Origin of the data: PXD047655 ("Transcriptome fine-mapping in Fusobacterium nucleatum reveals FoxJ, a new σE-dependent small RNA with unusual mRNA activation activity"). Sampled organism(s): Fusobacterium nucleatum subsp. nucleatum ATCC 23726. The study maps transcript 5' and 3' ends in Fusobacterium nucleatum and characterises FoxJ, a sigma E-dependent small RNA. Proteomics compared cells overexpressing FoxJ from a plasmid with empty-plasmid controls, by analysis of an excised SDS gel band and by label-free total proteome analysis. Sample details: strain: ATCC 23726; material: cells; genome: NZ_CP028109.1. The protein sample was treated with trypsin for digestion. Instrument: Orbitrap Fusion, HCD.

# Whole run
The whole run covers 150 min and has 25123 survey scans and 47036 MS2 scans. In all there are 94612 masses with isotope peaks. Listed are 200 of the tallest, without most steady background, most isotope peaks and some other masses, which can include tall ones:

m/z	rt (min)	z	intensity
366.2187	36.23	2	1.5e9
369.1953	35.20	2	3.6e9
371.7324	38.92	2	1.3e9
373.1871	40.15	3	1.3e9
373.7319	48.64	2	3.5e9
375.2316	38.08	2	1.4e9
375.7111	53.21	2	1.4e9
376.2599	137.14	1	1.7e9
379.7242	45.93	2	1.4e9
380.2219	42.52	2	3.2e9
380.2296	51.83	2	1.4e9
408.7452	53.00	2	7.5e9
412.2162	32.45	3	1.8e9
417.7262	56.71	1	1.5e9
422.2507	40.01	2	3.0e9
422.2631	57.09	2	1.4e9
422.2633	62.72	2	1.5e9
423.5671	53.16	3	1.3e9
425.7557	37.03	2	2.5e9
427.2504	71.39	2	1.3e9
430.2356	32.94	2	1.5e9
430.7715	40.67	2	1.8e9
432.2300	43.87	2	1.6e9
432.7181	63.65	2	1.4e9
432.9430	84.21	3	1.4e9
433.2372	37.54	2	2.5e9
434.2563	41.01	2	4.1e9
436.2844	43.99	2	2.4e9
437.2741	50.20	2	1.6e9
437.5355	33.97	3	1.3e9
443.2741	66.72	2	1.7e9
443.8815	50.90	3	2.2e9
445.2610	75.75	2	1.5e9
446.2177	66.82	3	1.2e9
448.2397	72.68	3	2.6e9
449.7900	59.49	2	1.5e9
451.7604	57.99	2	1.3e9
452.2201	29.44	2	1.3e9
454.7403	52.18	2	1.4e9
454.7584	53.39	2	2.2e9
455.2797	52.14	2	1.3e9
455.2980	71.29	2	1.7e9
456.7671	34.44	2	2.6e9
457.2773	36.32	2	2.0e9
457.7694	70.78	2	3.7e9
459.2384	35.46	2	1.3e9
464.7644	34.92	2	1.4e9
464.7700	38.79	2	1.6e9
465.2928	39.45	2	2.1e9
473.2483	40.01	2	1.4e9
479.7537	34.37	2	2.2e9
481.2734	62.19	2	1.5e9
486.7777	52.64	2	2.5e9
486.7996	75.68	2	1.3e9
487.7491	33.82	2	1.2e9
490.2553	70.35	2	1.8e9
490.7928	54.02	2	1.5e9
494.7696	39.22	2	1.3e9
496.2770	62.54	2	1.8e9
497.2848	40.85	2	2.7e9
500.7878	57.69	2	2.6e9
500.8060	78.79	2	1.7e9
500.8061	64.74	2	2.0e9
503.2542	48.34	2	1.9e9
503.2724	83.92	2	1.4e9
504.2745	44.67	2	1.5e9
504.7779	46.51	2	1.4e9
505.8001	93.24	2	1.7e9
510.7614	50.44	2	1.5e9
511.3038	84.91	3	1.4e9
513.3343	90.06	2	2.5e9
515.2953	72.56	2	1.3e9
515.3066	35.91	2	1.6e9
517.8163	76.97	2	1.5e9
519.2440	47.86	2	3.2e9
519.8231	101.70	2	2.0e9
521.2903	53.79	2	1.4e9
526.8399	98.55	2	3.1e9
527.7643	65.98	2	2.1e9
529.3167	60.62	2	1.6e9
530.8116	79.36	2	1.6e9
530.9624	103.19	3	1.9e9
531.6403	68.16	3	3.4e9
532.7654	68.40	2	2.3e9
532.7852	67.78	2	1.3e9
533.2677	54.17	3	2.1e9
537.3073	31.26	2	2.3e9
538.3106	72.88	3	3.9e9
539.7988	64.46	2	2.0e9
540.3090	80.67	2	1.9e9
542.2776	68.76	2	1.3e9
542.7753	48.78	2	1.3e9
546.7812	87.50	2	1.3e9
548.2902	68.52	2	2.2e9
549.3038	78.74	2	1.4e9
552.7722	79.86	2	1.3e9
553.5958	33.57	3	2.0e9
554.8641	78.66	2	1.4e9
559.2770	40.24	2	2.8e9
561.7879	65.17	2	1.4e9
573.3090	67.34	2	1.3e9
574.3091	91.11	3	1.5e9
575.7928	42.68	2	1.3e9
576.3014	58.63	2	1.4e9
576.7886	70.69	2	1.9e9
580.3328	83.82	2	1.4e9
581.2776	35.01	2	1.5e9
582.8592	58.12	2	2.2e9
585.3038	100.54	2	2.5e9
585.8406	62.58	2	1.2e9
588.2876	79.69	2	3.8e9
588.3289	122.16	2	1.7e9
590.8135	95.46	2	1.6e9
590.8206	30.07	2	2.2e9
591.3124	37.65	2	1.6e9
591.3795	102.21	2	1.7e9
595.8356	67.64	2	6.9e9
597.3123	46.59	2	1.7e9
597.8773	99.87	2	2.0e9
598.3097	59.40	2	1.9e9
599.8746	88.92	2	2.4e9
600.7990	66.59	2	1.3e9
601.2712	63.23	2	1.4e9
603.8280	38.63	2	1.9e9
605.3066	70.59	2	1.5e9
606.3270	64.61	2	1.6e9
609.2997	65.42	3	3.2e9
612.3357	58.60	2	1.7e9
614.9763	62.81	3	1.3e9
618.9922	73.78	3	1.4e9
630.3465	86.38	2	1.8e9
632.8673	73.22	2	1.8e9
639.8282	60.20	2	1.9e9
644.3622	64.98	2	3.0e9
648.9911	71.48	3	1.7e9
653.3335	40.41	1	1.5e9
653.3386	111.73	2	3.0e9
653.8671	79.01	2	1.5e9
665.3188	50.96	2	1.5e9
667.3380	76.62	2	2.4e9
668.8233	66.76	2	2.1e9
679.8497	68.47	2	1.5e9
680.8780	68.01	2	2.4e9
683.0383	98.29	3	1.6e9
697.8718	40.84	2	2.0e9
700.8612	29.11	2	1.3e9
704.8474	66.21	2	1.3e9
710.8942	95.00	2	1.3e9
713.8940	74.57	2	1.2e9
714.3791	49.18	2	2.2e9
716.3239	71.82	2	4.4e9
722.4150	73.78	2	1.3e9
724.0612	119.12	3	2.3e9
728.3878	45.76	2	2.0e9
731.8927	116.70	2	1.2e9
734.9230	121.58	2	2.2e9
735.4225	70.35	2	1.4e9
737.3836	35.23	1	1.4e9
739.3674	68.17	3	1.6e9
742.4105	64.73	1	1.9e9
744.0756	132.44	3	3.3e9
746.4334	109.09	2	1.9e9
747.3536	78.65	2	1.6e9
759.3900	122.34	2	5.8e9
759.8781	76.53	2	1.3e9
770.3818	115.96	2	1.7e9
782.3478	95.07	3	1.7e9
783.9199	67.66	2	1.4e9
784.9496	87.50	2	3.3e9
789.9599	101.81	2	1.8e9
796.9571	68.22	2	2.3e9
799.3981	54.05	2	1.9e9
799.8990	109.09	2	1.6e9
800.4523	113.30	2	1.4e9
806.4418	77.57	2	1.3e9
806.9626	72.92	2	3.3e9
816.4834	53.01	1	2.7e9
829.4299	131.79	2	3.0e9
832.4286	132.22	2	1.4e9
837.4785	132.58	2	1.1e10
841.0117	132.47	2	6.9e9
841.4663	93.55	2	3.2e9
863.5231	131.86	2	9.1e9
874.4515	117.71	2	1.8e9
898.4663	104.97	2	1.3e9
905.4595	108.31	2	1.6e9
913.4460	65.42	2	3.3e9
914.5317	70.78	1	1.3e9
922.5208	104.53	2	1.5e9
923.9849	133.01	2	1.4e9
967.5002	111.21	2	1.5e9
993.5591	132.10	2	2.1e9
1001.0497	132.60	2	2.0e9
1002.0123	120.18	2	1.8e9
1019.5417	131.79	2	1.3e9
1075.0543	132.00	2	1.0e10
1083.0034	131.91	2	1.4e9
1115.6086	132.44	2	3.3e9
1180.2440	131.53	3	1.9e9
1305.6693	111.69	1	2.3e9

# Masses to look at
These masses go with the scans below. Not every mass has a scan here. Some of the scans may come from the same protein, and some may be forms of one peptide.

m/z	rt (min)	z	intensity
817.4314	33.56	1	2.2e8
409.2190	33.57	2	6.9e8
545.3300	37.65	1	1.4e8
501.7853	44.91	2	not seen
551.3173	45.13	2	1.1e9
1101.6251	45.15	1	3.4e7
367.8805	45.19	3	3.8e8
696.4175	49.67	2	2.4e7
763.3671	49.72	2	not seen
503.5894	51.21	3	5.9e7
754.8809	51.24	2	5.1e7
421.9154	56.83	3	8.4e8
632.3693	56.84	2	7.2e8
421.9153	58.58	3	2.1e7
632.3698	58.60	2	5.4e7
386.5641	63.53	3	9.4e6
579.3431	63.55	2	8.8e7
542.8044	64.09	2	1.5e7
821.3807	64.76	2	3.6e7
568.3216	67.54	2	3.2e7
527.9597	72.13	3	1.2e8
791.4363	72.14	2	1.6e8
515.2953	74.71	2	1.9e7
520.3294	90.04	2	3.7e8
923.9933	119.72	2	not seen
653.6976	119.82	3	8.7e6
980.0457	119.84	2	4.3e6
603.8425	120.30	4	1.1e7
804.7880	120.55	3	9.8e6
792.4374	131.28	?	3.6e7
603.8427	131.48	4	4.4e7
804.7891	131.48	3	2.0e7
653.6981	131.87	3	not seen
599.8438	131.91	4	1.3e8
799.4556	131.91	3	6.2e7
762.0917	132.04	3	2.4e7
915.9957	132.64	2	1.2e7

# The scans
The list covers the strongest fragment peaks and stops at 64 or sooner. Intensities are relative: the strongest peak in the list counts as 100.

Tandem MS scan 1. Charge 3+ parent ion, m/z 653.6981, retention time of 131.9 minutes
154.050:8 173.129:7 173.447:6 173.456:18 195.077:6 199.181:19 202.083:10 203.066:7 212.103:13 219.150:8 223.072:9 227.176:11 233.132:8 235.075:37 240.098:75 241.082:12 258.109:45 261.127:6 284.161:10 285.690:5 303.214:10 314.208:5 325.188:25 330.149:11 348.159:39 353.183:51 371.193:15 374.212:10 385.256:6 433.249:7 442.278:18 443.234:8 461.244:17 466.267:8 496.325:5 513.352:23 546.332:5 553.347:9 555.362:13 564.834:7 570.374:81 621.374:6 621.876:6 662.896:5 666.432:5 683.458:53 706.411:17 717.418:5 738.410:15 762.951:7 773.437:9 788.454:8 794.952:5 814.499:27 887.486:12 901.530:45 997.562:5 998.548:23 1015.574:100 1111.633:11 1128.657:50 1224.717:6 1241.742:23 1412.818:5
Best hit: EQLLSM[+15.9949]LLNSMLGPIRK, near certain
Protein: Large ribosomal subunit protein uL10 (rplJ, Q8RHI4)
Annotated peaks:
1015.57: y9
570.37: y5
240.10: b2-H2O
683.46: y6
353.18: b3-H2O
1128.66: y10
901.53: y8
258.11: b2
348.16: internal LSM[+15.9949]
235.08: internal SM[+15.9949]
814.50: y7
998.55: y9-NH3
1241.74: y11
513.35: y4
199.18: internal LL-CO
706.41: y13-CH4SO++
461.24: internal LLSM[+15.9949]
738.41: y13++
371.19: b3
241.08: b2-NH3
330.15: internal LSM[+15.9949]-H2O
227.18: internal LL
1111.63: y10-NH3
303.21: y2
202.08: internal NS
374.21: internal M[+15.9949]LL
553.35: y5-NH3
233.13: internal M[+15.9949]L-CO
466.27: b4-H2O
564.83: y10++
762.95: y14-CH4SO++
261.13: internal M[+15.9949]L
621.88: y11++ iso1
621.37: y11++
1224.72: y11-NH3
314.21: internal LLS
666.43: y6-NH3
285.69: y5++
794.95: y14++
997.56: y9-H2O
496.33: y4-NH3

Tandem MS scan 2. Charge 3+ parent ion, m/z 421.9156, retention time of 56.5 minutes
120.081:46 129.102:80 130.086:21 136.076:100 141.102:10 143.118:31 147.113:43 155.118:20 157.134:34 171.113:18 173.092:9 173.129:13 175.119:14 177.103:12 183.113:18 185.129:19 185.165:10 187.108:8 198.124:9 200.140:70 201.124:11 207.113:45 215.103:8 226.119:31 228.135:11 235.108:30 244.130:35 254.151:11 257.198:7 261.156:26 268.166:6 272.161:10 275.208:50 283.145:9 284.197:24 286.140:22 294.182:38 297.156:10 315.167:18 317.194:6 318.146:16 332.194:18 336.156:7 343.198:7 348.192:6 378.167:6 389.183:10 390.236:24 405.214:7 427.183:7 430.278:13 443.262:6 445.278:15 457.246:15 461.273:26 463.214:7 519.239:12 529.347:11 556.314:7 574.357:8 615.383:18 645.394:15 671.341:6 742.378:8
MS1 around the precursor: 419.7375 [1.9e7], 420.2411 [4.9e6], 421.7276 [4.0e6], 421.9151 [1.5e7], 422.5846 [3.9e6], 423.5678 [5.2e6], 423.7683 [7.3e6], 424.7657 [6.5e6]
Best hit: LAYATVAIADKK, near certain
Protein: Large ribosomal subunit protein uL10 (rplJ, Q8RHI4)
Annotated peaks:
136.08: Y immonium
129.10: y1-H2O
275.21: y2
147.11: y1
157.13: a2
461.27: y4
390.24: y3
284.20: internal VAI
130.09: y1-NH3
185.13: b2
315.17: internal ADK
318.15: internal YAT-H2O
645.39: y6
254.15: internal ATV-H2O
272.16: internal ATV
574.36: y5
187.11: y3-NH3++
257.20: y2-H2O
343.20: internal ATVA
336.16: internal YAT
443.26: y4-H2O
348.19: b3
Likely interfering peptide: VADVYFK, charge 2, m/z 421.23; its peaks: b2 171.11, b3 286.14, y2 294.18, y3 457.25, y4 556.31, y5 671.34, y6 742.38

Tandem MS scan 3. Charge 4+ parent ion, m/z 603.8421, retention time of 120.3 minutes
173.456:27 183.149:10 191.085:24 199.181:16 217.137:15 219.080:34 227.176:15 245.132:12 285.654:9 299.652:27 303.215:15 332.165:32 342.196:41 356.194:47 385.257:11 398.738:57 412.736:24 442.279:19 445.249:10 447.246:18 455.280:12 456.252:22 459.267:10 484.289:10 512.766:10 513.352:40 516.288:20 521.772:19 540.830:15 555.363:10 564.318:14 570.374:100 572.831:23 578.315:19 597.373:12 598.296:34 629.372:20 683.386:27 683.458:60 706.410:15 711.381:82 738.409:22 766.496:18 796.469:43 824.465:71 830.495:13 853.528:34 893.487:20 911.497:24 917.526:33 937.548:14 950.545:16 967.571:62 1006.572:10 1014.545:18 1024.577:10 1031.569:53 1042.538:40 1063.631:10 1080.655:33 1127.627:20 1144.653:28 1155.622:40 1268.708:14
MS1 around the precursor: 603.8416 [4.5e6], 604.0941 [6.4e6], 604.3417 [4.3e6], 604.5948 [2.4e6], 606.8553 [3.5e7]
Against scan 1, the neutral mass is about 453.27 Da heavier. Recurring here: that scan's y2, y4, y5, y6 and y13++. Moved by the same mass: scan 1's b2 to 711.38 (b6 here), b3 to 824.47 (b7 here).
Best hit: LPSREQLLSMLLNSM[+15.9949]LGPIRK, near certain
Protein: Large ribosomal subunit protein uL10 (rplJ, Q8RHI4)
Annotated peaks:
570.37: y5
711.38: b6
824.47: b7
967.57: y9-CH4SO
683.46: y6
1031.57: y9
356.19: b6++
796.47: a7
1155.62: b10
513.35: y4
219.08: internal SM
853.53: y8-CH4SO
598.30: internal PSREQ
917.53: y8
1080.66: y10-CH4SO
332.17: internal LSM
1144.65: y10
683.39: a6
412.74: b7++
191.09: internal SM-CO
572.83: y10++
738.41: y13++
516.29: y9++
1127.63: y10-NH3
629.37: y11++
578.32: b10++
766.50: y7-CH4SO
1014.55: y9-NH3
199.18: internal LL-CO
217.14: internal ML-CO
303.22: y2
706.41: y13-CH4SO++
227.18: internal LL
540.83: y10-CH4SO++
937.55: b8
564.32: y10-NH3++
1268.71: b11
830.50: y7
597.37: y11-CH4SO++
245.13: internal ML
484.29: y9-CH4SO++
1024.58: b9
183.15: a2
459.27: y8++
445.25: internal LLSM
1006.57: b9-H2O

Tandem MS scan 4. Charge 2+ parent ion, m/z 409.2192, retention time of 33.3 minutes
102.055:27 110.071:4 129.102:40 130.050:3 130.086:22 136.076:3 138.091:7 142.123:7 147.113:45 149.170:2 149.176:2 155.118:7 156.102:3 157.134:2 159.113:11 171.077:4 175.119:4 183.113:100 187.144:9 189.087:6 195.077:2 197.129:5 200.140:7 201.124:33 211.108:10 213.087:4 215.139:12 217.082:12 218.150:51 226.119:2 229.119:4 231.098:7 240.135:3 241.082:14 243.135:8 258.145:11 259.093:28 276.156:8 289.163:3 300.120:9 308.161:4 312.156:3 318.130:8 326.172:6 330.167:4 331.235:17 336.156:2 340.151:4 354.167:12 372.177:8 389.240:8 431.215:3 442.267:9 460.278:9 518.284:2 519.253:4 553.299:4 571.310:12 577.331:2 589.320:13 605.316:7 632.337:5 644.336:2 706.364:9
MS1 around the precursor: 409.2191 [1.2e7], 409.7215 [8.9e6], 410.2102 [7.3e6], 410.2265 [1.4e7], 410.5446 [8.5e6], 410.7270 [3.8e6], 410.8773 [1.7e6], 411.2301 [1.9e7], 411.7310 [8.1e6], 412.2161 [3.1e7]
Best hit: EVEELAK, near certain
Protein: Large ribosomal subunit protein uL10 (rplJ, Q8RHI4)
Annotated peaks:
218.15: y2
147.11: y1
129.10: y1-H2O
201.12: a2
102.06: a1
130.09: y1-NH3
331.24: y3
589.32: y5
354.17: internal EEL-H2O
571.31: y5-H2O
211.11: b2-H2O
442.27: y4-H2O
460.28: y4
372.18: internal EEL
200.14: y2-H2O
330.17: a3
229.12: b2
340.15: b3-H2O

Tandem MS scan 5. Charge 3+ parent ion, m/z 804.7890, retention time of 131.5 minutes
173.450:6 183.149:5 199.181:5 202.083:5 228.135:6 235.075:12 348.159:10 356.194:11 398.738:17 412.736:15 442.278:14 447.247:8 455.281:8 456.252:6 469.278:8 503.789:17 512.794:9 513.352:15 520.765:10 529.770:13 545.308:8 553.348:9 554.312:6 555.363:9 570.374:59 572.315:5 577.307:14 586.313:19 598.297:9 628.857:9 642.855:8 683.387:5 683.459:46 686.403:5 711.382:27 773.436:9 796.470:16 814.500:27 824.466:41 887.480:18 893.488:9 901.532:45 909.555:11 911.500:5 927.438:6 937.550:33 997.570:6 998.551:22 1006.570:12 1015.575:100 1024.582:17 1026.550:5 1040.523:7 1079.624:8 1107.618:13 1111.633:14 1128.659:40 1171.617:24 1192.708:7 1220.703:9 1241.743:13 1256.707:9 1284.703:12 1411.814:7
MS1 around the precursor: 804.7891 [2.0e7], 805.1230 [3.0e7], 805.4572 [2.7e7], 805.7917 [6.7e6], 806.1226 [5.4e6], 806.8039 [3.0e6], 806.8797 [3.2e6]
Same neutral mass as scan 3, in a different charge state, but 11 min later. A modification may sit on another residue here, which would move the fragments between the two sites. Shared peaks include that scan's b6++, b7, b7++, b8, b9, y4, y5 and y6.
Best hit: LPSREQLLSM[+15.9949]LLNSMLGPIRK, near certain
Protein: Large ribosomal subunit protein uL10 (rplJ, Q8RHI4)
Annotated peaks:
1015.58: y9
570.37: y5
683.46: y6
901.53: y8
824.47: b7
1128.66: y10
937.55: b8
711.38: b6
814.50: y7
1171.62: b10
998.55: y9-NH3
586.31: b10++
1024.58: b9
503.79: b9-H2O++
796.47: a7
412.74: b7++
513.35: y4
577.31: b10-H2O++
1111.63: y10-NH3
1107.62: b10-CH4SO
1241.74: y11
1006.57: b9-H2O
235.08: internal SM[+15.9949]
1284.70: b11
909.56: a8
356.19: b6++
348.16: internal LSM[+15.9949]
553.35: y5-NH3
1220.70: b11-CH4SO
512.79: b9++
1256.71: a11
598.30: internal PSREQ
642.86: b11++
469.28: b8++
1411.81: y13-CH4SO
997.57: y9-H2O
228.14: internal LN
683.39: a6
202.08: internal NS
183.15: a2

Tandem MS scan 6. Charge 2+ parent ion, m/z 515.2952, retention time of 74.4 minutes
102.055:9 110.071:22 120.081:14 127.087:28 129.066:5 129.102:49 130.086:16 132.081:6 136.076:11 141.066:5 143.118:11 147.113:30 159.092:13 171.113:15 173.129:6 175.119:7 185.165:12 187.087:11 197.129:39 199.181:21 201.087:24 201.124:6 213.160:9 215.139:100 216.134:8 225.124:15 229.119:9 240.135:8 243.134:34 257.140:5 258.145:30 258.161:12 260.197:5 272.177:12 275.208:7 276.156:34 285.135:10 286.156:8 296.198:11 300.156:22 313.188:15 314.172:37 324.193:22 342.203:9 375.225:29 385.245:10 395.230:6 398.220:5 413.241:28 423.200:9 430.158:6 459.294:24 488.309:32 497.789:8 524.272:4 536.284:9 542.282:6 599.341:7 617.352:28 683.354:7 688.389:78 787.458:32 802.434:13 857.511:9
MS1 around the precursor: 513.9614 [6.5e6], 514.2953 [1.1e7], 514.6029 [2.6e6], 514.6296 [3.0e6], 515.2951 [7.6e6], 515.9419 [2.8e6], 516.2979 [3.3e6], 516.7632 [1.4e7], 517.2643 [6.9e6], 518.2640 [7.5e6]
Best hit: ELVAELVEK, near certain
Protein: Large ribosomal subunit protein uL10 (rplJ, Q8RHI4)
Annotated peaks:
215.14: a2
688.39: y6
129.10: y1-H2O
314.17: internal AEL
243.13: b2
276.16: y2
787.46: y7
488.31: y4
147.11: y1
258.15: y2-H2O
375.23: y3
413.24: b4
617.35: y5
201.09: internal AE
324.19: b3-H2O
300.16: internal VAE
130.09: y1-NH3
171.11: internal VA
225.12: b2-H2O
185.17: internal LV-CO
143.12: internal VA-CO
385.25: a4
342.20: b3
102.06: a1
213.16: internal LV
229.12: internal VE
599.34: y5-H2O
201.12: internal VE-CO
395.23: b4-H2O
542.28: b5
524.27: b5-H2O

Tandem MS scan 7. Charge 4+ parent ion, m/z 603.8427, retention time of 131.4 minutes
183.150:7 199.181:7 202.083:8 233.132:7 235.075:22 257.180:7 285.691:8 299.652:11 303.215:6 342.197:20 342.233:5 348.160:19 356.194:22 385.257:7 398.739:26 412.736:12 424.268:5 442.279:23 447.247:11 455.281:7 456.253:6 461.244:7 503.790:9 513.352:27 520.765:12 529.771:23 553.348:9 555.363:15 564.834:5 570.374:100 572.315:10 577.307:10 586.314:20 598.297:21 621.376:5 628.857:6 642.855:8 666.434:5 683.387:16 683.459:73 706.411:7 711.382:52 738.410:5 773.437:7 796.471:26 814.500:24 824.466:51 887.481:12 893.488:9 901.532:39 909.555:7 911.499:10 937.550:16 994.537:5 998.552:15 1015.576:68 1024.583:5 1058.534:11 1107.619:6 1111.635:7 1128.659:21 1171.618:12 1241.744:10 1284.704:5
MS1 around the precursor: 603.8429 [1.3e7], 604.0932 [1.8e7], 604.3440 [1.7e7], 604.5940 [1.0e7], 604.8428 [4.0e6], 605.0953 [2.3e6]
The same precursor as scan 3, but 11 min later. A modification may sit on another residue here, which would move the fragments between the two sites. Shared peaks include that scan's b7++, b8, b9, y2, y4, y5, y6 and y13++.
Best hit: LPSREQLLSM[+15.9949]LLNSMLGPIRK, near certain
Protein: Large ribosomal subunit protein uL10 (rplJ, Q8RHI4)
Annotated peaks:
570.37: y5
683.46: y6
1015.58: y9
711.38: b6
824.47: b7
901.53: y8
513.35: y4
796.47: a7
814.50: y7
235.08: internal SM[+15.9949]
356.19: b6++
598.30: internal PSREQ
1128.66: y10
586.31: b10++
348.16: internal LSM[+15.9949]
683.39: a6
937.55: b8
998.55: y9-NH3
1171.62: b10
412.74: b7++
1241.74: y11
577.31: b10-H2O++
503.79: b9-H2O++
553.35: y5-NH3
285.69: y5++
202.08: internal NS
642.86: b11++
1111.64: y10-NH3
183.15: a2
257.18: y4++
909.56: a8
706.41: y13-CH4SO++
461.24: internal LLSM[+15.9949]
303.22: y2
1107.62: b10-CH4SO
738.41: y13++
666.43: y6-NH3
342.23: y6++
1284.70: b11
424.27: internal GPIR
564.83: y10++
1024.58: b9
621.38: y11++

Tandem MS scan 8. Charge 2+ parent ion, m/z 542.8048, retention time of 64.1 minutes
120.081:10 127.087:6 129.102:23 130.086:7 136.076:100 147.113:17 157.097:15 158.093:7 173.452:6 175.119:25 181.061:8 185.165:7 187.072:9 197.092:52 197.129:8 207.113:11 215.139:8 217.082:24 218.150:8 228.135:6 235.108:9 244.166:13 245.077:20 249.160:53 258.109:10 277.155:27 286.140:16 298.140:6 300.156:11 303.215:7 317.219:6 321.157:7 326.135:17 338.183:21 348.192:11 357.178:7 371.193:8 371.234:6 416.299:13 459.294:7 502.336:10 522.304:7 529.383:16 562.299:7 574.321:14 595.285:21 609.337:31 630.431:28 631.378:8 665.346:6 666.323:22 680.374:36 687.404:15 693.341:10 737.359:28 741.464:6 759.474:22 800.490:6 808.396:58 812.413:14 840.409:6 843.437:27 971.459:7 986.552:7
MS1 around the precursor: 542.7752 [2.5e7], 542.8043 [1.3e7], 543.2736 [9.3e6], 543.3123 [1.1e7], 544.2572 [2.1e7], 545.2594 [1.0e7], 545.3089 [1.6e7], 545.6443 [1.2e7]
Best hit: VN[-17.0265]EETLLRK, likely
Protein: Large ribosomal subunit protein uL10 (rplJ, Q8RHI4), if the peptide is right
Annotated peaks:
197.09: b2
630.43: y5
129.10: y1-H2O
759.47: y6
326.14: b3
147.11: y1
529.38: y4
416.30: y3
130.09: y1-NH3
303.22: y2
741.46: y6-H2O
371.23: y6-H2O++
298.14: a3

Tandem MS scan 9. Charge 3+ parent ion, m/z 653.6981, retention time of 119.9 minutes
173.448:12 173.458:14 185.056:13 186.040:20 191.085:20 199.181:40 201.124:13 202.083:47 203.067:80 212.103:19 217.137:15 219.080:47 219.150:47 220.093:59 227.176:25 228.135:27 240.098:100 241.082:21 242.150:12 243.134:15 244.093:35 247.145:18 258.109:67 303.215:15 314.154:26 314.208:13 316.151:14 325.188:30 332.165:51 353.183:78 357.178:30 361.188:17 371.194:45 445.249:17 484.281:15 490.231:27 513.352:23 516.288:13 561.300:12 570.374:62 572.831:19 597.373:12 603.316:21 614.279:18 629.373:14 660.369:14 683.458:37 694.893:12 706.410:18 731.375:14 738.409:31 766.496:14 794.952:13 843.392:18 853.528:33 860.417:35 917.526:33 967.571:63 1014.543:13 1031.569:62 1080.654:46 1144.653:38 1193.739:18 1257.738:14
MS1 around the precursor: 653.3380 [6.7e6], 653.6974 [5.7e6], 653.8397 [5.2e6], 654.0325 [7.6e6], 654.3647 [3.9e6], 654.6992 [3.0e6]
Same precursor as scan 1, but 12 min earlier. A modification may sit on another residue here, which would move the fragments between the two sites. Shared peaks include scan 1's b2, b3, y2, y4, y5, y6, y13++ and y14++.
Best hit: EQLLSMLLNSM[+15.9949]LGPIRK, near certain
Protein: Large ribosomal subunit protein uL10 (rplJ, Q8RHI4)
Annotated peaks:
240.10: b2-H2O
353.18: b3-H2O
258.11: b2
967.57: y9-CH4SO
1031.57: y9
570.37: y5
332.17: internal LSM
1080.65: y10-CH4SO
371.19: b3
1144.65: y10
683.46: y6
853.53: y8-CH4SO
917.53: y8
738.41: y13++
314.15: internal LSM-H2O
513.35: y4
241.08: b2-NH3
572.83: y10++
1193.74: y11-CH4SO
706.41: y13-CH4SO++
445.25: internal LLSM
484.28: b4
303.22: y2
629.37: y11++
1257.74: y11
766.50: y7-CH4SO
314.21: internal LLS
516.29: y9++
1014.54: y9-NH3
794.95: y14++
694.89: y12++
597.37: y11-CH4SO++

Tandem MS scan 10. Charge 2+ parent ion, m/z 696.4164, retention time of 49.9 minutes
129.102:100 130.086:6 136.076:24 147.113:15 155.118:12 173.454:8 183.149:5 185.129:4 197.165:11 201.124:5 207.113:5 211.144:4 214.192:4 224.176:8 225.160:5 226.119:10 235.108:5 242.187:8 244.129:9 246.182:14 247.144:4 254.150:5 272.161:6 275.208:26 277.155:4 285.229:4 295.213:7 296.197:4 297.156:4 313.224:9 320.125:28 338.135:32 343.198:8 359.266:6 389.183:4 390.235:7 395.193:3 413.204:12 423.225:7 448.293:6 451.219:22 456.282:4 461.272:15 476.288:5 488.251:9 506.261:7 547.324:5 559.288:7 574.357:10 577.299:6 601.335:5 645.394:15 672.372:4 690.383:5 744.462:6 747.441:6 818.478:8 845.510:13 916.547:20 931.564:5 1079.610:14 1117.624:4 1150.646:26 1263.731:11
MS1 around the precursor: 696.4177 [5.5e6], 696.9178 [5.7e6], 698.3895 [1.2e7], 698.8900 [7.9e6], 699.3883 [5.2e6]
Against scan 2, the neutral mass is about 128.09 Da heavier. Recurring here: that scan's y1, y2, y3, y4, y5 and y6. Shifted by that mass: that scan's b2 to 313.22 (b3 here), b3 to 476.29 (b4 here).
Best hit: KLAYATVAIADKK, near certain
Protein: Large ribosomal subunit protein uL10 (rplJ, Q8RHI4)
Annotated peaks:
129.10: y1-H2O
275.21: y2
1150.65: y11
136.08: Y immonium
916.55: y9
147.11: y1
645.39: y6
461.27: y4
1079.61: y10
845.51: y8
1263.73: y12
574.36: y5
313.22: b3
244.13: internal DK
224.18: b2-H2O
343.20: internal ATVA
818.48: b8
242.19: b2
295.21: b3-H2O
390.24: y3
448.29: a4
744.46: y7
130.09: y1-NH3
747.44: b7
272.16: internal ATV
547.32: b5
225.16: b2-NH3
235.11: internal AY
931.56: b9
476.29: b4
207.11: internal AY-CO
201.12: internal TV
254.15: internal ATV-H2O
214.19: a2
296.20: b3-NH3
185.13: internal LA
1117.62: b11
285.23: a3

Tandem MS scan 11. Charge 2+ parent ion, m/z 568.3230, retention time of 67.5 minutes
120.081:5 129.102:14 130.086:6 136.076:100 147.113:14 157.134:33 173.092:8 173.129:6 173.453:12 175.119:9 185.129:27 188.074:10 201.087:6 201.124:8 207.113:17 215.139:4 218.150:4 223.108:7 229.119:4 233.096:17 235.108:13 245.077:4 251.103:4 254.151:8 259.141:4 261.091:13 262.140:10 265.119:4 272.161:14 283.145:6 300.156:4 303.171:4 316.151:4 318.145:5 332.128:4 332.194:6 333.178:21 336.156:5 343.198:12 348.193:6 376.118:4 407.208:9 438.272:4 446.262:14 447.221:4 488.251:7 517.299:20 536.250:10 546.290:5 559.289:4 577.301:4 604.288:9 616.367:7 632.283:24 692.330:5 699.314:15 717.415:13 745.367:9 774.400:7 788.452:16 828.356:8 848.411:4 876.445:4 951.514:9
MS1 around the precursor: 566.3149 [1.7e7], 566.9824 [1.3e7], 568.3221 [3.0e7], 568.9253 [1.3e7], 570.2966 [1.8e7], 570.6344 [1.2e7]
Relative to scan 2, the neutral mass is about 128.09 Da lighter. Shared peaks include scan 2's b2, b3 and y1. Moved by the same mass: that scan's y3 to 262.14 (y2 here), y4 to 333.18 (y3 here), y5 to 446.26 (y4 here), y6 to 517.30 (y5 here).
Best hit: LAYATVAIADK, near certain
Protein: Large ribosomal subunit protein uL10 (rplJ, Q8RHI4)
Annotated peaks:
136.08: Y immonium
157.13: a2
185.13: b2
333.18: y3
517.30: y5
207.11: internal AY-CO
788.45: y8
129.10: y1-H2O
446.26: y4
147.11: y1
272.16: internal ATV
717.42: y7
235.11: internal AY
343.20: internal ATVA
262.14: y2
951.51: y9
201.12: internal TV
173.09: internal AT
254.15: internal ATV-H2O
616.37: y6
130.09: y1-NH3
173.13: internal TV-CO
348.19: b3
336.16: internal YAT
318.15: internal YAT-H2O
316.15: y3-NH3
300.16: internal IAD

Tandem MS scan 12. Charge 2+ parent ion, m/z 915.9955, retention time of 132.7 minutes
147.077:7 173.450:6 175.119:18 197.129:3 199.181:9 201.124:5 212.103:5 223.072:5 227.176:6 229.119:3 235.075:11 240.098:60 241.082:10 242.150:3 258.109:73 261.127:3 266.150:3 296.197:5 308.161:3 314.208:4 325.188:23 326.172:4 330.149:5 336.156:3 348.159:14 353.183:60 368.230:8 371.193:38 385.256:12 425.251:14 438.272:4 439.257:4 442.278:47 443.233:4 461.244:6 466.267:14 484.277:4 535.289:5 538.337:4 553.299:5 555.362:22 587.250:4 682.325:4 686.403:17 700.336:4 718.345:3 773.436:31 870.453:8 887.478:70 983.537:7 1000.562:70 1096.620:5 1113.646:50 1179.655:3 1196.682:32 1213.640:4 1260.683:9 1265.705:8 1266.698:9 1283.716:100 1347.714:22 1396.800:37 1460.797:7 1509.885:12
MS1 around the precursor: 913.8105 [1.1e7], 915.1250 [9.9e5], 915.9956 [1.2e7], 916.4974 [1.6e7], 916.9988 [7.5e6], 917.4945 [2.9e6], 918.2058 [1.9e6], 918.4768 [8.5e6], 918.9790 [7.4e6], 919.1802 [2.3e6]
Relative to scan 1, the neutral mass is about 128.10 Da lighter. Shared peaks include that scan's b2 and b3. Moved by the same mass: that scan's y2 to 175.12 (y1 here), y4 to 385.26 (y3 here), y5 to 442.28 (y4 here), y6 to 555.36 (y5 here), y7 to 686.40 (y6 here).
Best hit: EQLLSM[+15.9949]LLNSMLGPIR, near certain
Protein: Large ribosomal subunit protein uL10 (rplJ, Q8RHI4)
Annotated peaks:
1283.72: y12-CH4SO
258.11: b2
887.48: y8
1000.56: y9
353.18: b3-H2O
240.10: b2-H2O
1113.65: y10
442.28: y4
371.19: b3
1396.80: y13-CH4SO
1196.68: y11-CH4SO
773.44: y7
555.36: y5
1347.71: y12
175.12: y1
686.40: y6
425.25: y4-NH3
348.16: internal LSM[+15.9949]
466.27: b4-H2O
385.26: y3
1509.89: y14-CH4SO
235.08: internal SM[+15.9949]
241.08: b2-NH3
199.18: internal LL-CO
1260.68: y11
368.23: y3-NH3
870.45: y8-NH3
1460.80: y13
983.54: y9-NH3
461.24: internal LLSM[+15.9949]
227.18: internal LL
201.12: internal LS
553.30: b5-H2O
296.20: internal LLS-H2O
330.15: internal LSM[+15.9949]-H2O
1096.62: y10-NH3
700.34: b6-H2O
538.34: y5-NH3
314.21: internal LLS
484.28: b4
242.15: internal QL
718.35: b6
261.13: internal M[+15.9949]L

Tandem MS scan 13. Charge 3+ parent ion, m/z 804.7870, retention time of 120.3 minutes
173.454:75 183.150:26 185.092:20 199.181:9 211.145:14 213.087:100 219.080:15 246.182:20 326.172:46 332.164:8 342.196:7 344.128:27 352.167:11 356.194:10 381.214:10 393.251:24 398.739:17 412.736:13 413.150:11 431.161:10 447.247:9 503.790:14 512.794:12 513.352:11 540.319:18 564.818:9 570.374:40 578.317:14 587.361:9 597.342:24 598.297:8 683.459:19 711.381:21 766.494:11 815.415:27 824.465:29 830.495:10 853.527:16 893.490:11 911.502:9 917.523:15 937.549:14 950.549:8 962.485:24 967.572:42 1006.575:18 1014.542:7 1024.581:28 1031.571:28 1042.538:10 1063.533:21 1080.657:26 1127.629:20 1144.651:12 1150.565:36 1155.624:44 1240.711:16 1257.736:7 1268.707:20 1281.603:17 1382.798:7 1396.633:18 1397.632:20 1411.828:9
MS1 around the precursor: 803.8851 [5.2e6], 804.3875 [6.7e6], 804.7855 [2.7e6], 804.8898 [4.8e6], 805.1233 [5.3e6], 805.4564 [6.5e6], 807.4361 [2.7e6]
Same neutral mass as scan 3, at another charge and at about the same time. Recurring here: scan 3's b11, y4, y5, y6, y7, y8, y9 and y10.
Best hit: LPSREQLLSMLLNSM[+15.9949]LGPIRK, near certain
Protein: Large ribosomal subunit protein uL10 (rplJ, Q8RHI4)
Annotated peaks:
1155.62: b10
967.57: y9-CH4SO
570.37: y5
824.47: b7
1031.57: y9
1024.58: b9
183.15: a2
1080.66: y10-CH4SO
711.38: b6
1268.71: b11
1127.63: y10-NH3
683.46: y6
1006.58: b9-H2O
853.53: y8-CH4SO
1240.71: y11-NH3
917.52: y8
937.55: b8
503.79: b9-H2O++
578.32: b10++
211.15: b2
412.74: b7++
1144.65: y10
512.79: b9++
766.49: y7-CH4SO
513.35: y4
830.50: y7
356.19: b6++
332.16: internal LSM
598.30: internal PSREQ
1257.74: y11
1014.54: y9-NH3
Likely interfering peptide: LPDMSTFSMGFFVK, charge 2, m/z 803.89; its peaks: y2 246.18, b3 326.17, y3 393.25, y4 540.32, y5 597.34, y7 815.42, y8 962.49, y9 1063.53, y10 1150.57, y11 1281.60, y12 1396.63

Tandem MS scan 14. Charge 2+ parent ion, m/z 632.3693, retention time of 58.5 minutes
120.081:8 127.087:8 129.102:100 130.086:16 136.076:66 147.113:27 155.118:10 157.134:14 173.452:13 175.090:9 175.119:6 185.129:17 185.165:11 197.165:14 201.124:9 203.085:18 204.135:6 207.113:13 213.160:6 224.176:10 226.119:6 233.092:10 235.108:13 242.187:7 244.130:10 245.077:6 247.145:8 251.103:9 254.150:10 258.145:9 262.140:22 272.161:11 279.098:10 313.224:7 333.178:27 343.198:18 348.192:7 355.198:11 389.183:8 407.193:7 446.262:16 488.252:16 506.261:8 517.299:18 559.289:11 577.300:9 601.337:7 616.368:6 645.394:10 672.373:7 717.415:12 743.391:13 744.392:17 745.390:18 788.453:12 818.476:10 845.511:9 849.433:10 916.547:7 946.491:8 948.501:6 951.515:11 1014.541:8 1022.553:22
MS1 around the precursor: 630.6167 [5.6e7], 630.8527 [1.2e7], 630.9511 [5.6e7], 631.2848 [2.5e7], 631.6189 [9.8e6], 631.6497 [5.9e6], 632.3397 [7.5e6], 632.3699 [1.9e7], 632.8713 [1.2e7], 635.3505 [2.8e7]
Relative to scan 11, the neutral mass is about 128.09 Da heavier. Recurring here: scan 11's y2, y3, y4, y5, y6, y7, y8 and y9. Moved by the same mass: that scan's b2 to 313.22 (b3 here).
Best hit: KLAYATVAIADK, near certain
Protein: Large ribosomal subunit protein uL10 (rplJ, Q8RHI4)
Annotated peaks:
129.10: y1-H2O
136.08: Y immonium
147.11: y1
333.18: y3
1022.55: y10
262.14: y2
517.30: y5
343.20: internal ATVA
446.26: y4
130.09: y1-NH3
788.45: y8
717.42: y7
951.52: y9
272.16: internal ATV
224.18: b2-H2O
818.48: b8
254.15: internal ATV-H2O
244.13: y2-H2O
407.19: internal AYAT
313.22: b3
242.19: b2
348.19: internal LAY
616.37: y6

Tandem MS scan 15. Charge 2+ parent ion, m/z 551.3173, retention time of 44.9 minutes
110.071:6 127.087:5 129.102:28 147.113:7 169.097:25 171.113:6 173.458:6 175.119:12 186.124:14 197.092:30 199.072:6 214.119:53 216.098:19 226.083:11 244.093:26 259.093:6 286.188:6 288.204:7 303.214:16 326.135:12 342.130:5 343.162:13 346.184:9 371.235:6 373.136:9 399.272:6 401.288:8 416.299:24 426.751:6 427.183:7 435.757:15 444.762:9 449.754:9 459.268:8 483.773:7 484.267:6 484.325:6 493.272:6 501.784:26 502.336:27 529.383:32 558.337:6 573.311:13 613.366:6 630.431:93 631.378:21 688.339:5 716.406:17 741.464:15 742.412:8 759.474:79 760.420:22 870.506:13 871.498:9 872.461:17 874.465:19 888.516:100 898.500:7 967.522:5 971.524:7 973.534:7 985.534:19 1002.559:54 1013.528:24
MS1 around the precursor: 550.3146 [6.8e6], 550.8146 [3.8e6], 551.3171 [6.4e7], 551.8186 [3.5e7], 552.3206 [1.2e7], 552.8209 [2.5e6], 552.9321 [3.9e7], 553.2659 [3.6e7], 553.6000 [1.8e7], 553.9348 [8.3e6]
Best hit: VNEETLLRK, near certain
Protein: Large ribosomal subunit protein uL10 (rplJ, Q8RHI4)
Annotated peaks:
888.52: y7
630.43: y5
759.47: y6
1002.56: y8
214.12: b2
529.38: y4
197.09: b2-NH3
129.10: y1-H2O
244.09: internal NE
501.78: y8++
416.30: y3
985.53: y8-NH3
216.10: internal NE-CO
303.21: y2
435.76: y7-H2O++
741.46: y6-H2O
186.12: a2
343.16: b3
870.51: y7-H2O
326.14: b3-NH3
226.08: internal NE-H2O
373.14: internal NEE
444.76: y7++
147.11: y1
399.27: y3-NH3
371.24: y6-H2O++
493.27: y8-NH3++
259.09: internal EE
286.19: y2-NH3
484.33: internal TLLR
Likely interfering peptide: LGSQGTVLGGGR, charge 2, m/z 551.31; its peaks: b2 171.11, y1 175.12, y4 346.18, y5 459.27, y6 558.34, y8 716.41

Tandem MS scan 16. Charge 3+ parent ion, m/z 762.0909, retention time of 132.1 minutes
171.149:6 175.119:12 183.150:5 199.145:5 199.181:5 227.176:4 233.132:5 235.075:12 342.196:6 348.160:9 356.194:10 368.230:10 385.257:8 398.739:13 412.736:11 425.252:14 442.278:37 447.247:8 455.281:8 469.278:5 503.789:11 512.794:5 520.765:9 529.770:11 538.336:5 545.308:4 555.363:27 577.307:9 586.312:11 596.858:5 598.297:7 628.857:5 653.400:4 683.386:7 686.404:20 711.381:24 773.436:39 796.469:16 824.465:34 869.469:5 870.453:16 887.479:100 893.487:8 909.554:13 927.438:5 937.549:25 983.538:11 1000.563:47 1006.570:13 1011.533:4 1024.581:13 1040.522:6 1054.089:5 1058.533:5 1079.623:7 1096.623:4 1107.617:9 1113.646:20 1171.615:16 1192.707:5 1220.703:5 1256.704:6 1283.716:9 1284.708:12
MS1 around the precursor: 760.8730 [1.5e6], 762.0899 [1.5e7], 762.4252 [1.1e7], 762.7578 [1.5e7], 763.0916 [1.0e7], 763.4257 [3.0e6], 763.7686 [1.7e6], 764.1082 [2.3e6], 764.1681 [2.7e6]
Compared with scan 13, the neutral mass is about 128.09 Da lighter. Recurring here: that scan's b6, b6++, b7, b7++, b8, b9 and b9++. Moved by the same mass: scan 13's y4 to 385.26 (y3 here), y5 to 442.28 (y4 here), y6 to 555.36 (y5 here).
Best hit: LPSREQLLSM[+15.9949]LLNSMLGPIR, near certain
Protein: Large ribosomal subunit protein uL10 (rplJ, Q8RHI4)
Annotated peaks:
887.48: y8
1000.56: y9
773.44: y7
442.28: y4
824.47: b7
555.36: y5
937.55: b8
711.38: b6
686.40: y6
1113.65: y10
870.45: y8-NH3
1171.62: b10
796.47: a7
425.25: y4-NH3
909.55: a8
1006.57: b9-H2O
1024.58: b9
175.12: y1
235.08: internal SM[+15.9949]
1284.71: b11
412.74: b7++
586.31: b10++
503.79: b9-H2O++
983.54: y9-NH3
368.23: y3-NH3
356.19: b6++
1107.62: b10-CH4SO
1283.72: y12-CH4SO
577.31: b10-H2O++
348.16: internal LSM[+15.9949]
385.26: y3
598.30: internal PSREQ
683.39: a6
1256.70: a11
512.79: b9++
538.34: y5-NH3
869.47: y8-H2O
469.28: b8++
183.15: a2
1220.70: b11-CH4SO
199.18: internal LL-CO
1096.62: y10-NH3
227.18: internal LL

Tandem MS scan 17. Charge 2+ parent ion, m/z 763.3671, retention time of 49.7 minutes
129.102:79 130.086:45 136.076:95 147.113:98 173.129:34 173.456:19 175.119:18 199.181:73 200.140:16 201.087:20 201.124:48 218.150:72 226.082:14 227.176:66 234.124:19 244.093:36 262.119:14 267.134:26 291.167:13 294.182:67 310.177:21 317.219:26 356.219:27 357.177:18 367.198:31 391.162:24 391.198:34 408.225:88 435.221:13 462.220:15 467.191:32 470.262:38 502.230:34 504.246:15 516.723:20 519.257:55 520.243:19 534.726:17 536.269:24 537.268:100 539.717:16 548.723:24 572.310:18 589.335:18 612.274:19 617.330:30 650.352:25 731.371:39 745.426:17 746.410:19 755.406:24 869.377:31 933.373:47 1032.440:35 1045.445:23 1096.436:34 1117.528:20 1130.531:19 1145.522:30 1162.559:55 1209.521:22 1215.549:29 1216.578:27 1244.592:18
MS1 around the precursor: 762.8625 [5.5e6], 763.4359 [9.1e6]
Best hit: QM[+15.9949]REN[+0.9840]GAEYLVAK, likely
Protein: Large ribosomal subunit protein uL10 (rplJ, Q8RHI4), if the peptide is right
Annotated peaks:
147.11: y1
136.08: Y immonium
129.10: y1-H2O
218.15: y2
201.12: y2-NH3
933.37: b8
130.09: y1-NH3
731.37: precursor-CH4SO++
244.09: internal N[+0.9840]GA
1032.44: b9-CH4SO
1096.44: b9
467.19: b8++
869.38: b8-CH4SO
1145.52: b10-CH4SO
317.22: y3
548.72: b9++
1209.52: b10
612.27: b5-CH4SO
1244.59: b11-CH4SO
539.72: b9-H2O++
200.14: y2-H2O

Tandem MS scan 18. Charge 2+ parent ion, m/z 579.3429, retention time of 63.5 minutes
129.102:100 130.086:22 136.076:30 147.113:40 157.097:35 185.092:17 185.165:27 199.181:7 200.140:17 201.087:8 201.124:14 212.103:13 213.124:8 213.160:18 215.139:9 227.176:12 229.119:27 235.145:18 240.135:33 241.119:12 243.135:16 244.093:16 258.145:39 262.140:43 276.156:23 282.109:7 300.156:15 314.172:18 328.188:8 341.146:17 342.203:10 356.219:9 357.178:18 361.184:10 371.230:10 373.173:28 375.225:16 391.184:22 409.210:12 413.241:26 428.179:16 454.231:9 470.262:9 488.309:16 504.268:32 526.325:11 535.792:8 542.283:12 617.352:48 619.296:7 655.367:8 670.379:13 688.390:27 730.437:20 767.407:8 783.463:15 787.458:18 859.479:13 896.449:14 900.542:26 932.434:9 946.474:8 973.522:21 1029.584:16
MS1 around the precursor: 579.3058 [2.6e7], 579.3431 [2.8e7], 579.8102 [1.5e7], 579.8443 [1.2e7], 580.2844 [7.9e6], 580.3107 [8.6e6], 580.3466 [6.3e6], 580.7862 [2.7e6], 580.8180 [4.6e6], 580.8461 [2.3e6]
Relative to scan 6, this peptide measures about 128.10 Da heavier. The peaks in common include scan 6's y1, y2, y3, y4, y5, y6 and y7. Shifted by that mass: scan 6's b2 to 371.23 (b3 here), b5 to 670.38 (b6 here).
Best hit: KELVAELVEK, near certain
Protein: Large ribosomal subunit protein uL10 (rplJ, Q8RHI4)
Annotated peaks:
129.10: y1-H2O
617.35: y5
147.11: y1
258.15: b2
240.14: b2-H2O
688.39: y6
413.24: internal ELVA
900.54: y8
276.16: y2
130.09: y1-NH3
314.17: internal AEL
787.46: y7
375.23: y3
1029.58: y9
488.31: y4
783.46: b7
300.16: internal VAE
670.38: b6
241.12: b2-NH3
342.20: internal ELV
371.23: b3
Likely interfering peptide: SPNEILLEDK, charge 2, m/z 579.31; its peaks: b2 185.09, y2 262.14, y3 391.18, b4 428.18, y4 504.27, y6 730.44, y7 859.48, y8 973.52

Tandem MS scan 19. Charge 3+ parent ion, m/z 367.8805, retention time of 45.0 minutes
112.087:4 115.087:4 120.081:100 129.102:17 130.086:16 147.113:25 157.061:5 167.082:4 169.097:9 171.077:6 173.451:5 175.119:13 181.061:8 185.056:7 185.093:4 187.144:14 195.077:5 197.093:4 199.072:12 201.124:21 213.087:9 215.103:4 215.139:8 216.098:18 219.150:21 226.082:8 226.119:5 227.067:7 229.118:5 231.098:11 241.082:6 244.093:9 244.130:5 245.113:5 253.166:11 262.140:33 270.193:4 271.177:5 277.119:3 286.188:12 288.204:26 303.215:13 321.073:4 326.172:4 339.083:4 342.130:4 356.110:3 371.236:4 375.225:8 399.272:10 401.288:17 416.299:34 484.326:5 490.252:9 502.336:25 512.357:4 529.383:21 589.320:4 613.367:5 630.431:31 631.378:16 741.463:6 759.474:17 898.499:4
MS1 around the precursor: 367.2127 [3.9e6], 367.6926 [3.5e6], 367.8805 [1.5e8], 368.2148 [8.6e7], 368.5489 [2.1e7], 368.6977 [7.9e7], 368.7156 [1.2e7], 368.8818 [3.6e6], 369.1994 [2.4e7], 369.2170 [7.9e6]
The same neutral mass as scan 15, in a different charge state and at about the same time. Shared peaks include scan 15's y1, y2, y3, y4, y5 and y6.
Best hit: VNEETLLRK, near certain
Protein: Large ribosomal subunit protein uL10 (rplJ, Q8RHI4)
Annotated peaks:
416.30: y3
630.43: y5
147.11: y1
529.38: y4
129.10: y1-H2O
759.47: y6
130.09: y1-NH3
303.22: y2
286.19: y2-NH3
399.27: y3-NH3
741.46: y6-H2O
484.33: internal TLLR
197.09: b2-NH3
371.24: y6-H2O++
512.36: y4-NH3
112.09: R-NH3 immonium

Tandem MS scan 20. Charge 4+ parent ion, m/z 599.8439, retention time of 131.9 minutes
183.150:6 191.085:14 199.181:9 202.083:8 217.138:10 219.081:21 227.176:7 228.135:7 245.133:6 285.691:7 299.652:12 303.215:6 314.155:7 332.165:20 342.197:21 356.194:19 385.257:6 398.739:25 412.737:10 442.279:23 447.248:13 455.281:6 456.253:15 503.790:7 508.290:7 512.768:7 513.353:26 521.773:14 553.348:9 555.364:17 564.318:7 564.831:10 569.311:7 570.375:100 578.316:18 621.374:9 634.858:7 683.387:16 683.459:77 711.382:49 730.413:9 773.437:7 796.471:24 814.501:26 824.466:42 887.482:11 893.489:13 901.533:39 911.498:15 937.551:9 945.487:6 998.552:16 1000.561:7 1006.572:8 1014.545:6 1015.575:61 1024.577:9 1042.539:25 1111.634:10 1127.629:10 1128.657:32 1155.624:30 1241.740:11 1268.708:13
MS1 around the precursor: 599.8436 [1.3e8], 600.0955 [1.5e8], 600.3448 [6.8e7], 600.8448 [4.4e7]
Compared with scan 13, the neutral mass is about 15.99 Da lighter. Shared peaks include that scan's b8, b9, b10, b10++, b11, y4, y5 and y6. Moved by the same mass: scan 13's y7 to 814.50, y8 to 901.53, y9 to 1015.58, y10 to 1128.66, y11 to 1241.74.
Best hit: LPSREQLLSMLLNSMLGPIRK, near certain
Protein: Large ribosomal subunit protein uL10 (rplJ, Q8RHI4)
Annotated peaks:
570.38: y5
683.46: y6
1015.58: y9
711.38: b6
824.47: b7
901.53: y8
1128.66: y10
1155.62: b10
513.35: y4
814.50: y7
796.47: a7
219.08: internal SM
332.17: internal LSM
356.19: b6++
578.32: b10++
998.55: y9-NH3
683.39: a6
191.09: internal SM-CO
1268.71: b11
1241.74: y11
217.14: internal ML-CO
412.74: b7++
1111.63: y10-NH3
1127.63: a10
564.83: y10++
199.18: internal LL-CO
1024.58: b9
730.41: y13++
553.35: y5-NH3
937.55: b8
621.37: y11++
202.08: internal NS
1006.57: b9-H2O
503.79: b9-H2O++
285.69: y5++
227.18: internal LL
569.31: b10-H2O++
508.29: y9++
228.14: internal LN
314.16: internal LSM-H2O
634.86: b11++
183.15: a2
245.13: internal ML
303.22: y2

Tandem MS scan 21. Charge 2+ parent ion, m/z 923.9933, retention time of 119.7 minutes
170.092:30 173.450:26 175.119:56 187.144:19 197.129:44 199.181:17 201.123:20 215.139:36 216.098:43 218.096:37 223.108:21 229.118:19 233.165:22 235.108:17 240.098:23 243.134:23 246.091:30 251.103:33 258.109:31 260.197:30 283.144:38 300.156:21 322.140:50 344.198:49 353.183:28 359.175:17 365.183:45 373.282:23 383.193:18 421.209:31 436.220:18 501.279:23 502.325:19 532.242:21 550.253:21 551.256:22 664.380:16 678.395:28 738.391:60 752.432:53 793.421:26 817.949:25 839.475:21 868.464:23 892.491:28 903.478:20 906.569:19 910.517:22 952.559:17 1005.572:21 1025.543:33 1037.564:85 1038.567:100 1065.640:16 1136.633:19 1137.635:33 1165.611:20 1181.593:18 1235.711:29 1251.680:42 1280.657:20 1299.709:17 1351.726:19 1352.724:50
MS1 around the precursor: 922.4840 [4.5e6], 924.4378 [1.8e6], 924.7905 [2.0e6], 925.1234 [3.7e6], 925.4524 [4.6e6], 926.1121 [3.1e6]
Against scan 12, the neutral mass is about 16.00 Da heavier. The peaks in common include scan 12's b2 and y1. Moved by the same mass: scan 12's y8 to 903.48.
Best hit: EQLLSM[+15.9949]LLNSM[+15.9949]LGPIR, toss-up
Protein: Large ribosomal subunit protein uL10 (rplJ, Q8RHI4), if the peptide is right
Annotated peaks:
175.12: y1
258.11: b2
353.18: b3-H2O
240.10: b2-H2O
839.48: y8-CH4SO
903.48: y8
952.56: y9-CH4SO
1299.71: y12-CH4SO
1065.64: y10-CH4SO

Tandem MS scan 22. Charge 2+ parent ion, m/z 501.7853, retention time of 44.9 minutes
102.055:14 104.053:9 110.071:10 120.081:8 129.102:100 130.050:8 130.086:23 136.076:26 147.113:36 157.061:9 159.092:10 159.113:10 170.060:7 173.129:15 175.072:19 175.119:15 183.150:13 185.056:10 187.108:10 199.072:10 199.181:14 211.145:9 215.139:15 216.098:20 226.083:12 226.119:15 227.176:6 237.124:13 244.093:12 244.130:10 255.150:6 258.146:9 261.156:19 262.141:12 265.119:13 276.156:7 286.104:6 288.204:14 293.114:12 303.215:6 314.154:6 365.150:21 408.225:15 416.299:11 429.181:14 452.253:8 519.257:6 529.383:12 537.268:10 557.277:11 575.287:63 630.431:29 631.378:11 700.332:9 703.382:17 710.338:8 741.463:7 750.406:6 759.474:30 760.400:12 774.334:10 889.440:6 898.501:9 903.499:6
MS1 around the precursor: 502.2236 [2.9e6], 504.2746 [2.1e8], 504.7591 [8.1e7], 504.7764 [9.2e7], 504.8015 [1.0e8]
Compared with scan 19, the neutral mass is about 99.06 Da lighter. The peaks in common include scan 19's y1, y2, y3, y4, y5 and y6.
Best hit: NEETLLRK, near certain
Protein: Large ribosomal subunit protein uL10 (rplJ, Q8RHI4)
Annotated peaks:
129.10: y1-H2O
147.11: y1
759.47: y6
630.43: y5
130.09: y1-NH3
216.10: a2
102.06: E immonium
529.38: y4
244.09: b2
226.08: b2-H2O
416.30: y3
741.46: y6-H2O
303.22: y2

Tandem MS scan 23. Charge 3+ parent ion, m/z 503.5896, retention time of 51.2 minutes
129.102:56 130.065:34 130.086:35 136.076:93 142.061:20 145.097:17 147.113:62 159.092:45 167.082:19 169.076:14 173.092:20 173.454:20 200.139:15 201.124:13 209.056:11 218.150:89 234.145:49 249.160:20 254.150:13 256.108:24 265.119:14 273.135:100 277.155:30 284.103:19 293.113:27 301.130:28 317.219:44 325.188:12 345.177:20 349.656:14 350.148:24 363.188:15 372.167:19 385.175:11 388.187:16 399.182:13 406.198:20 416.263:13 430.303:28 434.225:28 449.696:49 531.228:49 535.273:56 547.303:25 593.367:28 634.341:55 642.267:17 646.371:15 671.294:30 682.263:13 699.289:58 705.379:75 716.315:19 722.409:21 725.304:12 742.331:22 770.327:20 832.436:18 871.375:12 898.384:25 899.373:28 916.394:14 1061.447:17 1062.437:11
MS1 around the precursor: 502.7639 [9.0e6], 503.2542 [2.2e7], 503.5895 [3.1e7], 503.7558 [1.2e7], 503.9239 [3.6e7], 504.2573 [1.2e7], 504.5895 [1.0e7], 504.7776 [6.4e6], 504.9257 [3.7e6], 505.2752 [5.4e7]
Best hit: QMRENGAEYLVAK, near certain
Protein: Large ribosomal subunit protein uL10 (rplJ, Q8RHI4)
Annotated peaks:
136.08: Y immonium
218.15: y2
705.38: y6-NH3
147.11: y1
699.29: b6-NH3
129.10: y1-H2O
449.70: b8-H2O++
531.23: b9-H2O++
317.22: y3
130.09: y1-NH3
277.16: internal YL
430.30: y4
593.37: y5
899.37: b8-NH3
293.11: internal EY
898.38: b8-H2O
350.15: b6-NH3++
722.41: y6
406.20: internal EYL
249.16: internal YL-CO
770.33: b7-NH3
716.32: b6
642.27: b5-NH3
1061.45: b9-H2O
388.19: internal EYL-H2O
200.14: y2-H2O
349.66: b6-H2O++
265.12: internal EY-CO
916.39: b8
399.18: b3-NH3
201.12: y2-NH3
1062.44: b9-NH3
385.18: b7-H2O++
Likely interfering peptide: NWAVTAESK, charge 2, m/z 503.25; its peaks: y2 234.15, b2 301.13, y3 363.19, b3 372.17, y4 434.23, y5 535.27, y6 634.34

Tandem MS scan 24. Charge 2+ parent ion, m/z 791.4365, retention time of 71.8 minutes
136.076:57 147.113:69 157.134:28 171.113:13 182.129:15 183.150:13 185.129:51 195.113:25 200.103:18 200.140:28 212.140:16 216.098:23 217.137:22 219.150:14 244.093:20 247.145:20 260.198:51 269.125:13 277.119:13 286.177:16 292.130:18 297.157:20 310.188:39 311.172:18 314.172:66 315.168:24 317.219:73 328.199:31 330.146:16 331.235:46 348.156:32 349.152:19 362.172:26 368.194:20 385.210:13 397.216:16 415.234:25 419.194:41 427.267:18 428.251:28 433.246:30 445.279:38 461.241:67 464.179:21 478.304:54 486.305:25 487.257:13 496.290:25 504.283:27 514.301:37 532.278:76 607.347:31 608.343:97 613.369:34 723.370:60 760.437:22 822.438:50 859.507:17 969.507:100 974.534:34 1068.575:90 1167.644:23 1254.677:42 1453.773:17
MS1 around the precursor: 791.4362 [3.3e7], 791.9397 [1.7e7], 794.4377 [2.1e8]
Best hit: KAQSVVFVDYQGIK, near certain
Protein: Large ribosomal subunit protein uL10 (rplJ, Q8RHI4)
Annotated peaks:
969.51: y8
608.34: y5
1068.58: y9
317.22: y3
147.11: y1
461.24: internal VFVD
723.37: y6
136.08: Y immonium
260.20: y2
822.44: y7
1254.68: y11
310.19: b3-H2O
445.28: y4
514.30: b5
613.37: b6
974.53: b9
328.20: b3
433.25: internal SVVF
428.25: y4-NH3
200.14: b2
362.17: internal FVD
496.29: b5-H2O
415.23: b4
486.31: a5
315.17: internal QSV
216.10: internal QS
1167.64: y10
760.44: b7
464.18: internal DYQG
297.16: internal QSV-H2O
247.15: internal VF
349.15: internal YQG
427.27: y4-H2O
311.17: b3-NH3
200.10: internal AQ
292.13: internal YQ
1453.77: y13
859.51: b8
286.18: internal SVV
397.22: b4-H2O
182.13: b2-H2O
219.15: internal VF-CO
171.11: internal GI

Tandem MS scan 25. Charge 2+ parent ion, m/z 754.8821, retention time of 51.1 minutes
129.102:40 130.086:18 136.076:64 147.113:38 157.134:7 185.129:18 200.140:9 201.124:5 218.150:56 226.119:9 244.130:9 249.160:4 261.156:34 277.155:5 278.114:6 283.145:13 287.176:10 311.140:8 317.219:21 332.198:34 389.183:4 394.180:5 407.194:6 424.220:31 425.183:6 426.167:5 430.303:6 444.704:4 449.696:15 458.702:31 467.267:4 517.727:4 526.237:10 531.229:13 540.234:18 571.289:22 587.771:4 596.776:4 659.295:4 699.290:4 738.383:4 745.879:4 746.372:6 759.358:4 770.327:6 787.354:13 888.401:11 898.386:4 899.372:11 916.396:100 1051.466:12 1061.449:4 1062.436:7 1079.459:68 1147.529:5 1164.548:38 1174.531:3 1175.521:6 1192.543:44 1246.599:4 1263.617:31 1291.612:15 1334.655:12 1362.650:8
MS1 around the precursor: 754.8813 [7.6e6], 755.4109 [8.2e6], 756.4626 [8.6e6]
The same neutral mass as scan 23, at another charge and at about the same time. Shared peaks include that scan's b8, y1, y2, y3 and y4.
Best hit: QMRENGAEYLVAK, near certain
Protein: Large ribosomal subunit protein uL10 (rplJ, Q8RHI4)
Annotated peaks:
916.40: b8
1079.46: b9
136.08: Y immonium
218.15: y2
1192.54: b10
129.10: y1-H2O
147.11: y1
1164.55: a10
458.70: b8++
1263.62: a11
317.22: y3
540.23: b9++
130.09: y1-NH3
1291.61: b11
449.70: b8-H2O++
787.35: b7
531.23: b9-H2O++
1051.47: a9
1334.66: a12
899.37: b8-NH3
888.40: a8
200.14: y2-H2O
1362.65: b12
1062.44: b9-NH3
770.33: b7-NH3
430.30: y4
1175.52: b10-NH3
746.37: precursor-NH3++
201.12: y2-NH3
394.18: b7++
277.16: internal YL
898.39: b8-H2O
745.88: precursor-H2O++
249.16: internal YL-CO
759.36: a7
659.30: b5
587.77: b10-H2O++
699.29: b6-NH3
1061.45: b9-H2O
596.78: b10++
1174.53: b10-H2O

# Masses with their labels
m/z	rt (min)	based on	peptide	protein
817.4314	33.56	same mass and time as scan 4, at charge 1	EVEELAK	rplJ
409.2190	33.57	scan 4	EVEELAK	rplJ
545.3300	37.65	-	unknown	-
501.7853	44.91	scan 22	NEETLLRK	rplJ
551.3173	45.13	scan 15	VNEETLLRK	rplJ
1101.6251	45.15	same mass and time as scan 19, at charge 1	VNEETLLRK	rplJ
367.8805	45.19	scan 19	VNEETLLRK	rplJ
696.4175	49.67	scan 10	KLAYATVAIADKK	rplJ
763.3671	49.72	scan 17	QM[+15.9949]REN[+0.9840]GAEYLVAK (uncertain)	rplJ, if the peptide is right
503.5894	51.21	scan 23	QMRENGAEYLVAK	rplJ
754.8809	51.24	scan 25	QMRENGAEYLVAK	rplJ
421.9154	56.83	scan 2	LAYATVAIADKK	rplJ
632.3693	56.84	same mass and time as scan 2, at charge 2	LAYATVAIADKK	rplJ
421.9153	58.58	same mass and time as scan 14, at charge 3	KLAYATVAIADK	rplJ
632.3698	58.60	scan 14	KLAYATVAIADK	rplJ
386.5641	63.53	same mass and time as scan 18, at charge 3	KELVAELVEK	rplJ
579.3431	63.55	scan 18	KELVAELVEK	rplJ
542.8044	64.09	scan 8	VN[-17.0265]EETLLRK (uncertain)	rplJ, if the peptide is right
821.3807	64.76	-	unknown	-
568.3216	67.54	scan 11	LAYATVAIADK	rplJ
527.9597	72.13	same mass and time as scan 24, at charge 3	KAQSVVFVDYQGIK	rplJ
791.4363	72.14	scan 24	KAQSVVFVDYQGIK	rplJ
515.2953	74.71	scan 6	ELVAELVEK	rplJ
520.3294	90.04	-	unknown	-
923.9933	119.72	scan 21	EQLLSM[+15.9949]LLNSM[+15.9949]LGPIR (uncertain)	rplJ, if the peptide is right
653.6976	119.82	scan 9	EQLLSMLLNSM[+15.9949]LGPIRK	rplJ
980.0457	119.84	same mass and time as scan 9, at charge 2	EQLLSMLLNSM[+15.9949]LGPIRK	rplJ
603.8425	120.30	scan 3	LPSREQLLSMLLNSM[+15.9949]LGPIRK	rplJ
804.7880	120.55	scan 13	LPSREQLLSMLLNSM[+15.9949]LGPIRK	rplJ
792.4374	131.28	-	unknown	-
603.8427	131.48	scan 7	LPSREQLLSM[+15.9949]LLNSMLGPIRK	rplJ
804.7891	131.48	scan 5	LPSREQLLSM[+15.9949]LLNSMLGPIRK	rplJ
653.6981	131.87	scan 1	EQLLSM[+15.9949]LLNSMLGPIRK	rplJ
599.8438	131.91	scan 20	LPSREQLLSMLLNSMLGPIRK	rplJ
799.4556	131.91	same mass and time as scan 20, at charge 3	LPSREQLLSMLLNSMLGPIRK	rplJ
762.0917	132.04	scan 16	LPSREQLLSM[+15.9949]LLNSMLGPIR	rplJ
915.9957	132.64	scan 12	EQLLSM[+15.9949]LLNSMLGPIR	rplJ

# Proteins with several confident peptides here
- Scans 1, 2, 3, 4, 5, 6, 7, 9, 10, 11, 12, 13, 14, 15, 16, 18, 19, 20, 22, 23, 24 and 25: 15 peptides of Large ribosomal subunit protein uL10 (rplJ, Q8RHI4). These scans cover residues 7-16, 19-54 and 126-165 of its 170 residues. Scans 8, 17 and 21 may belong here too.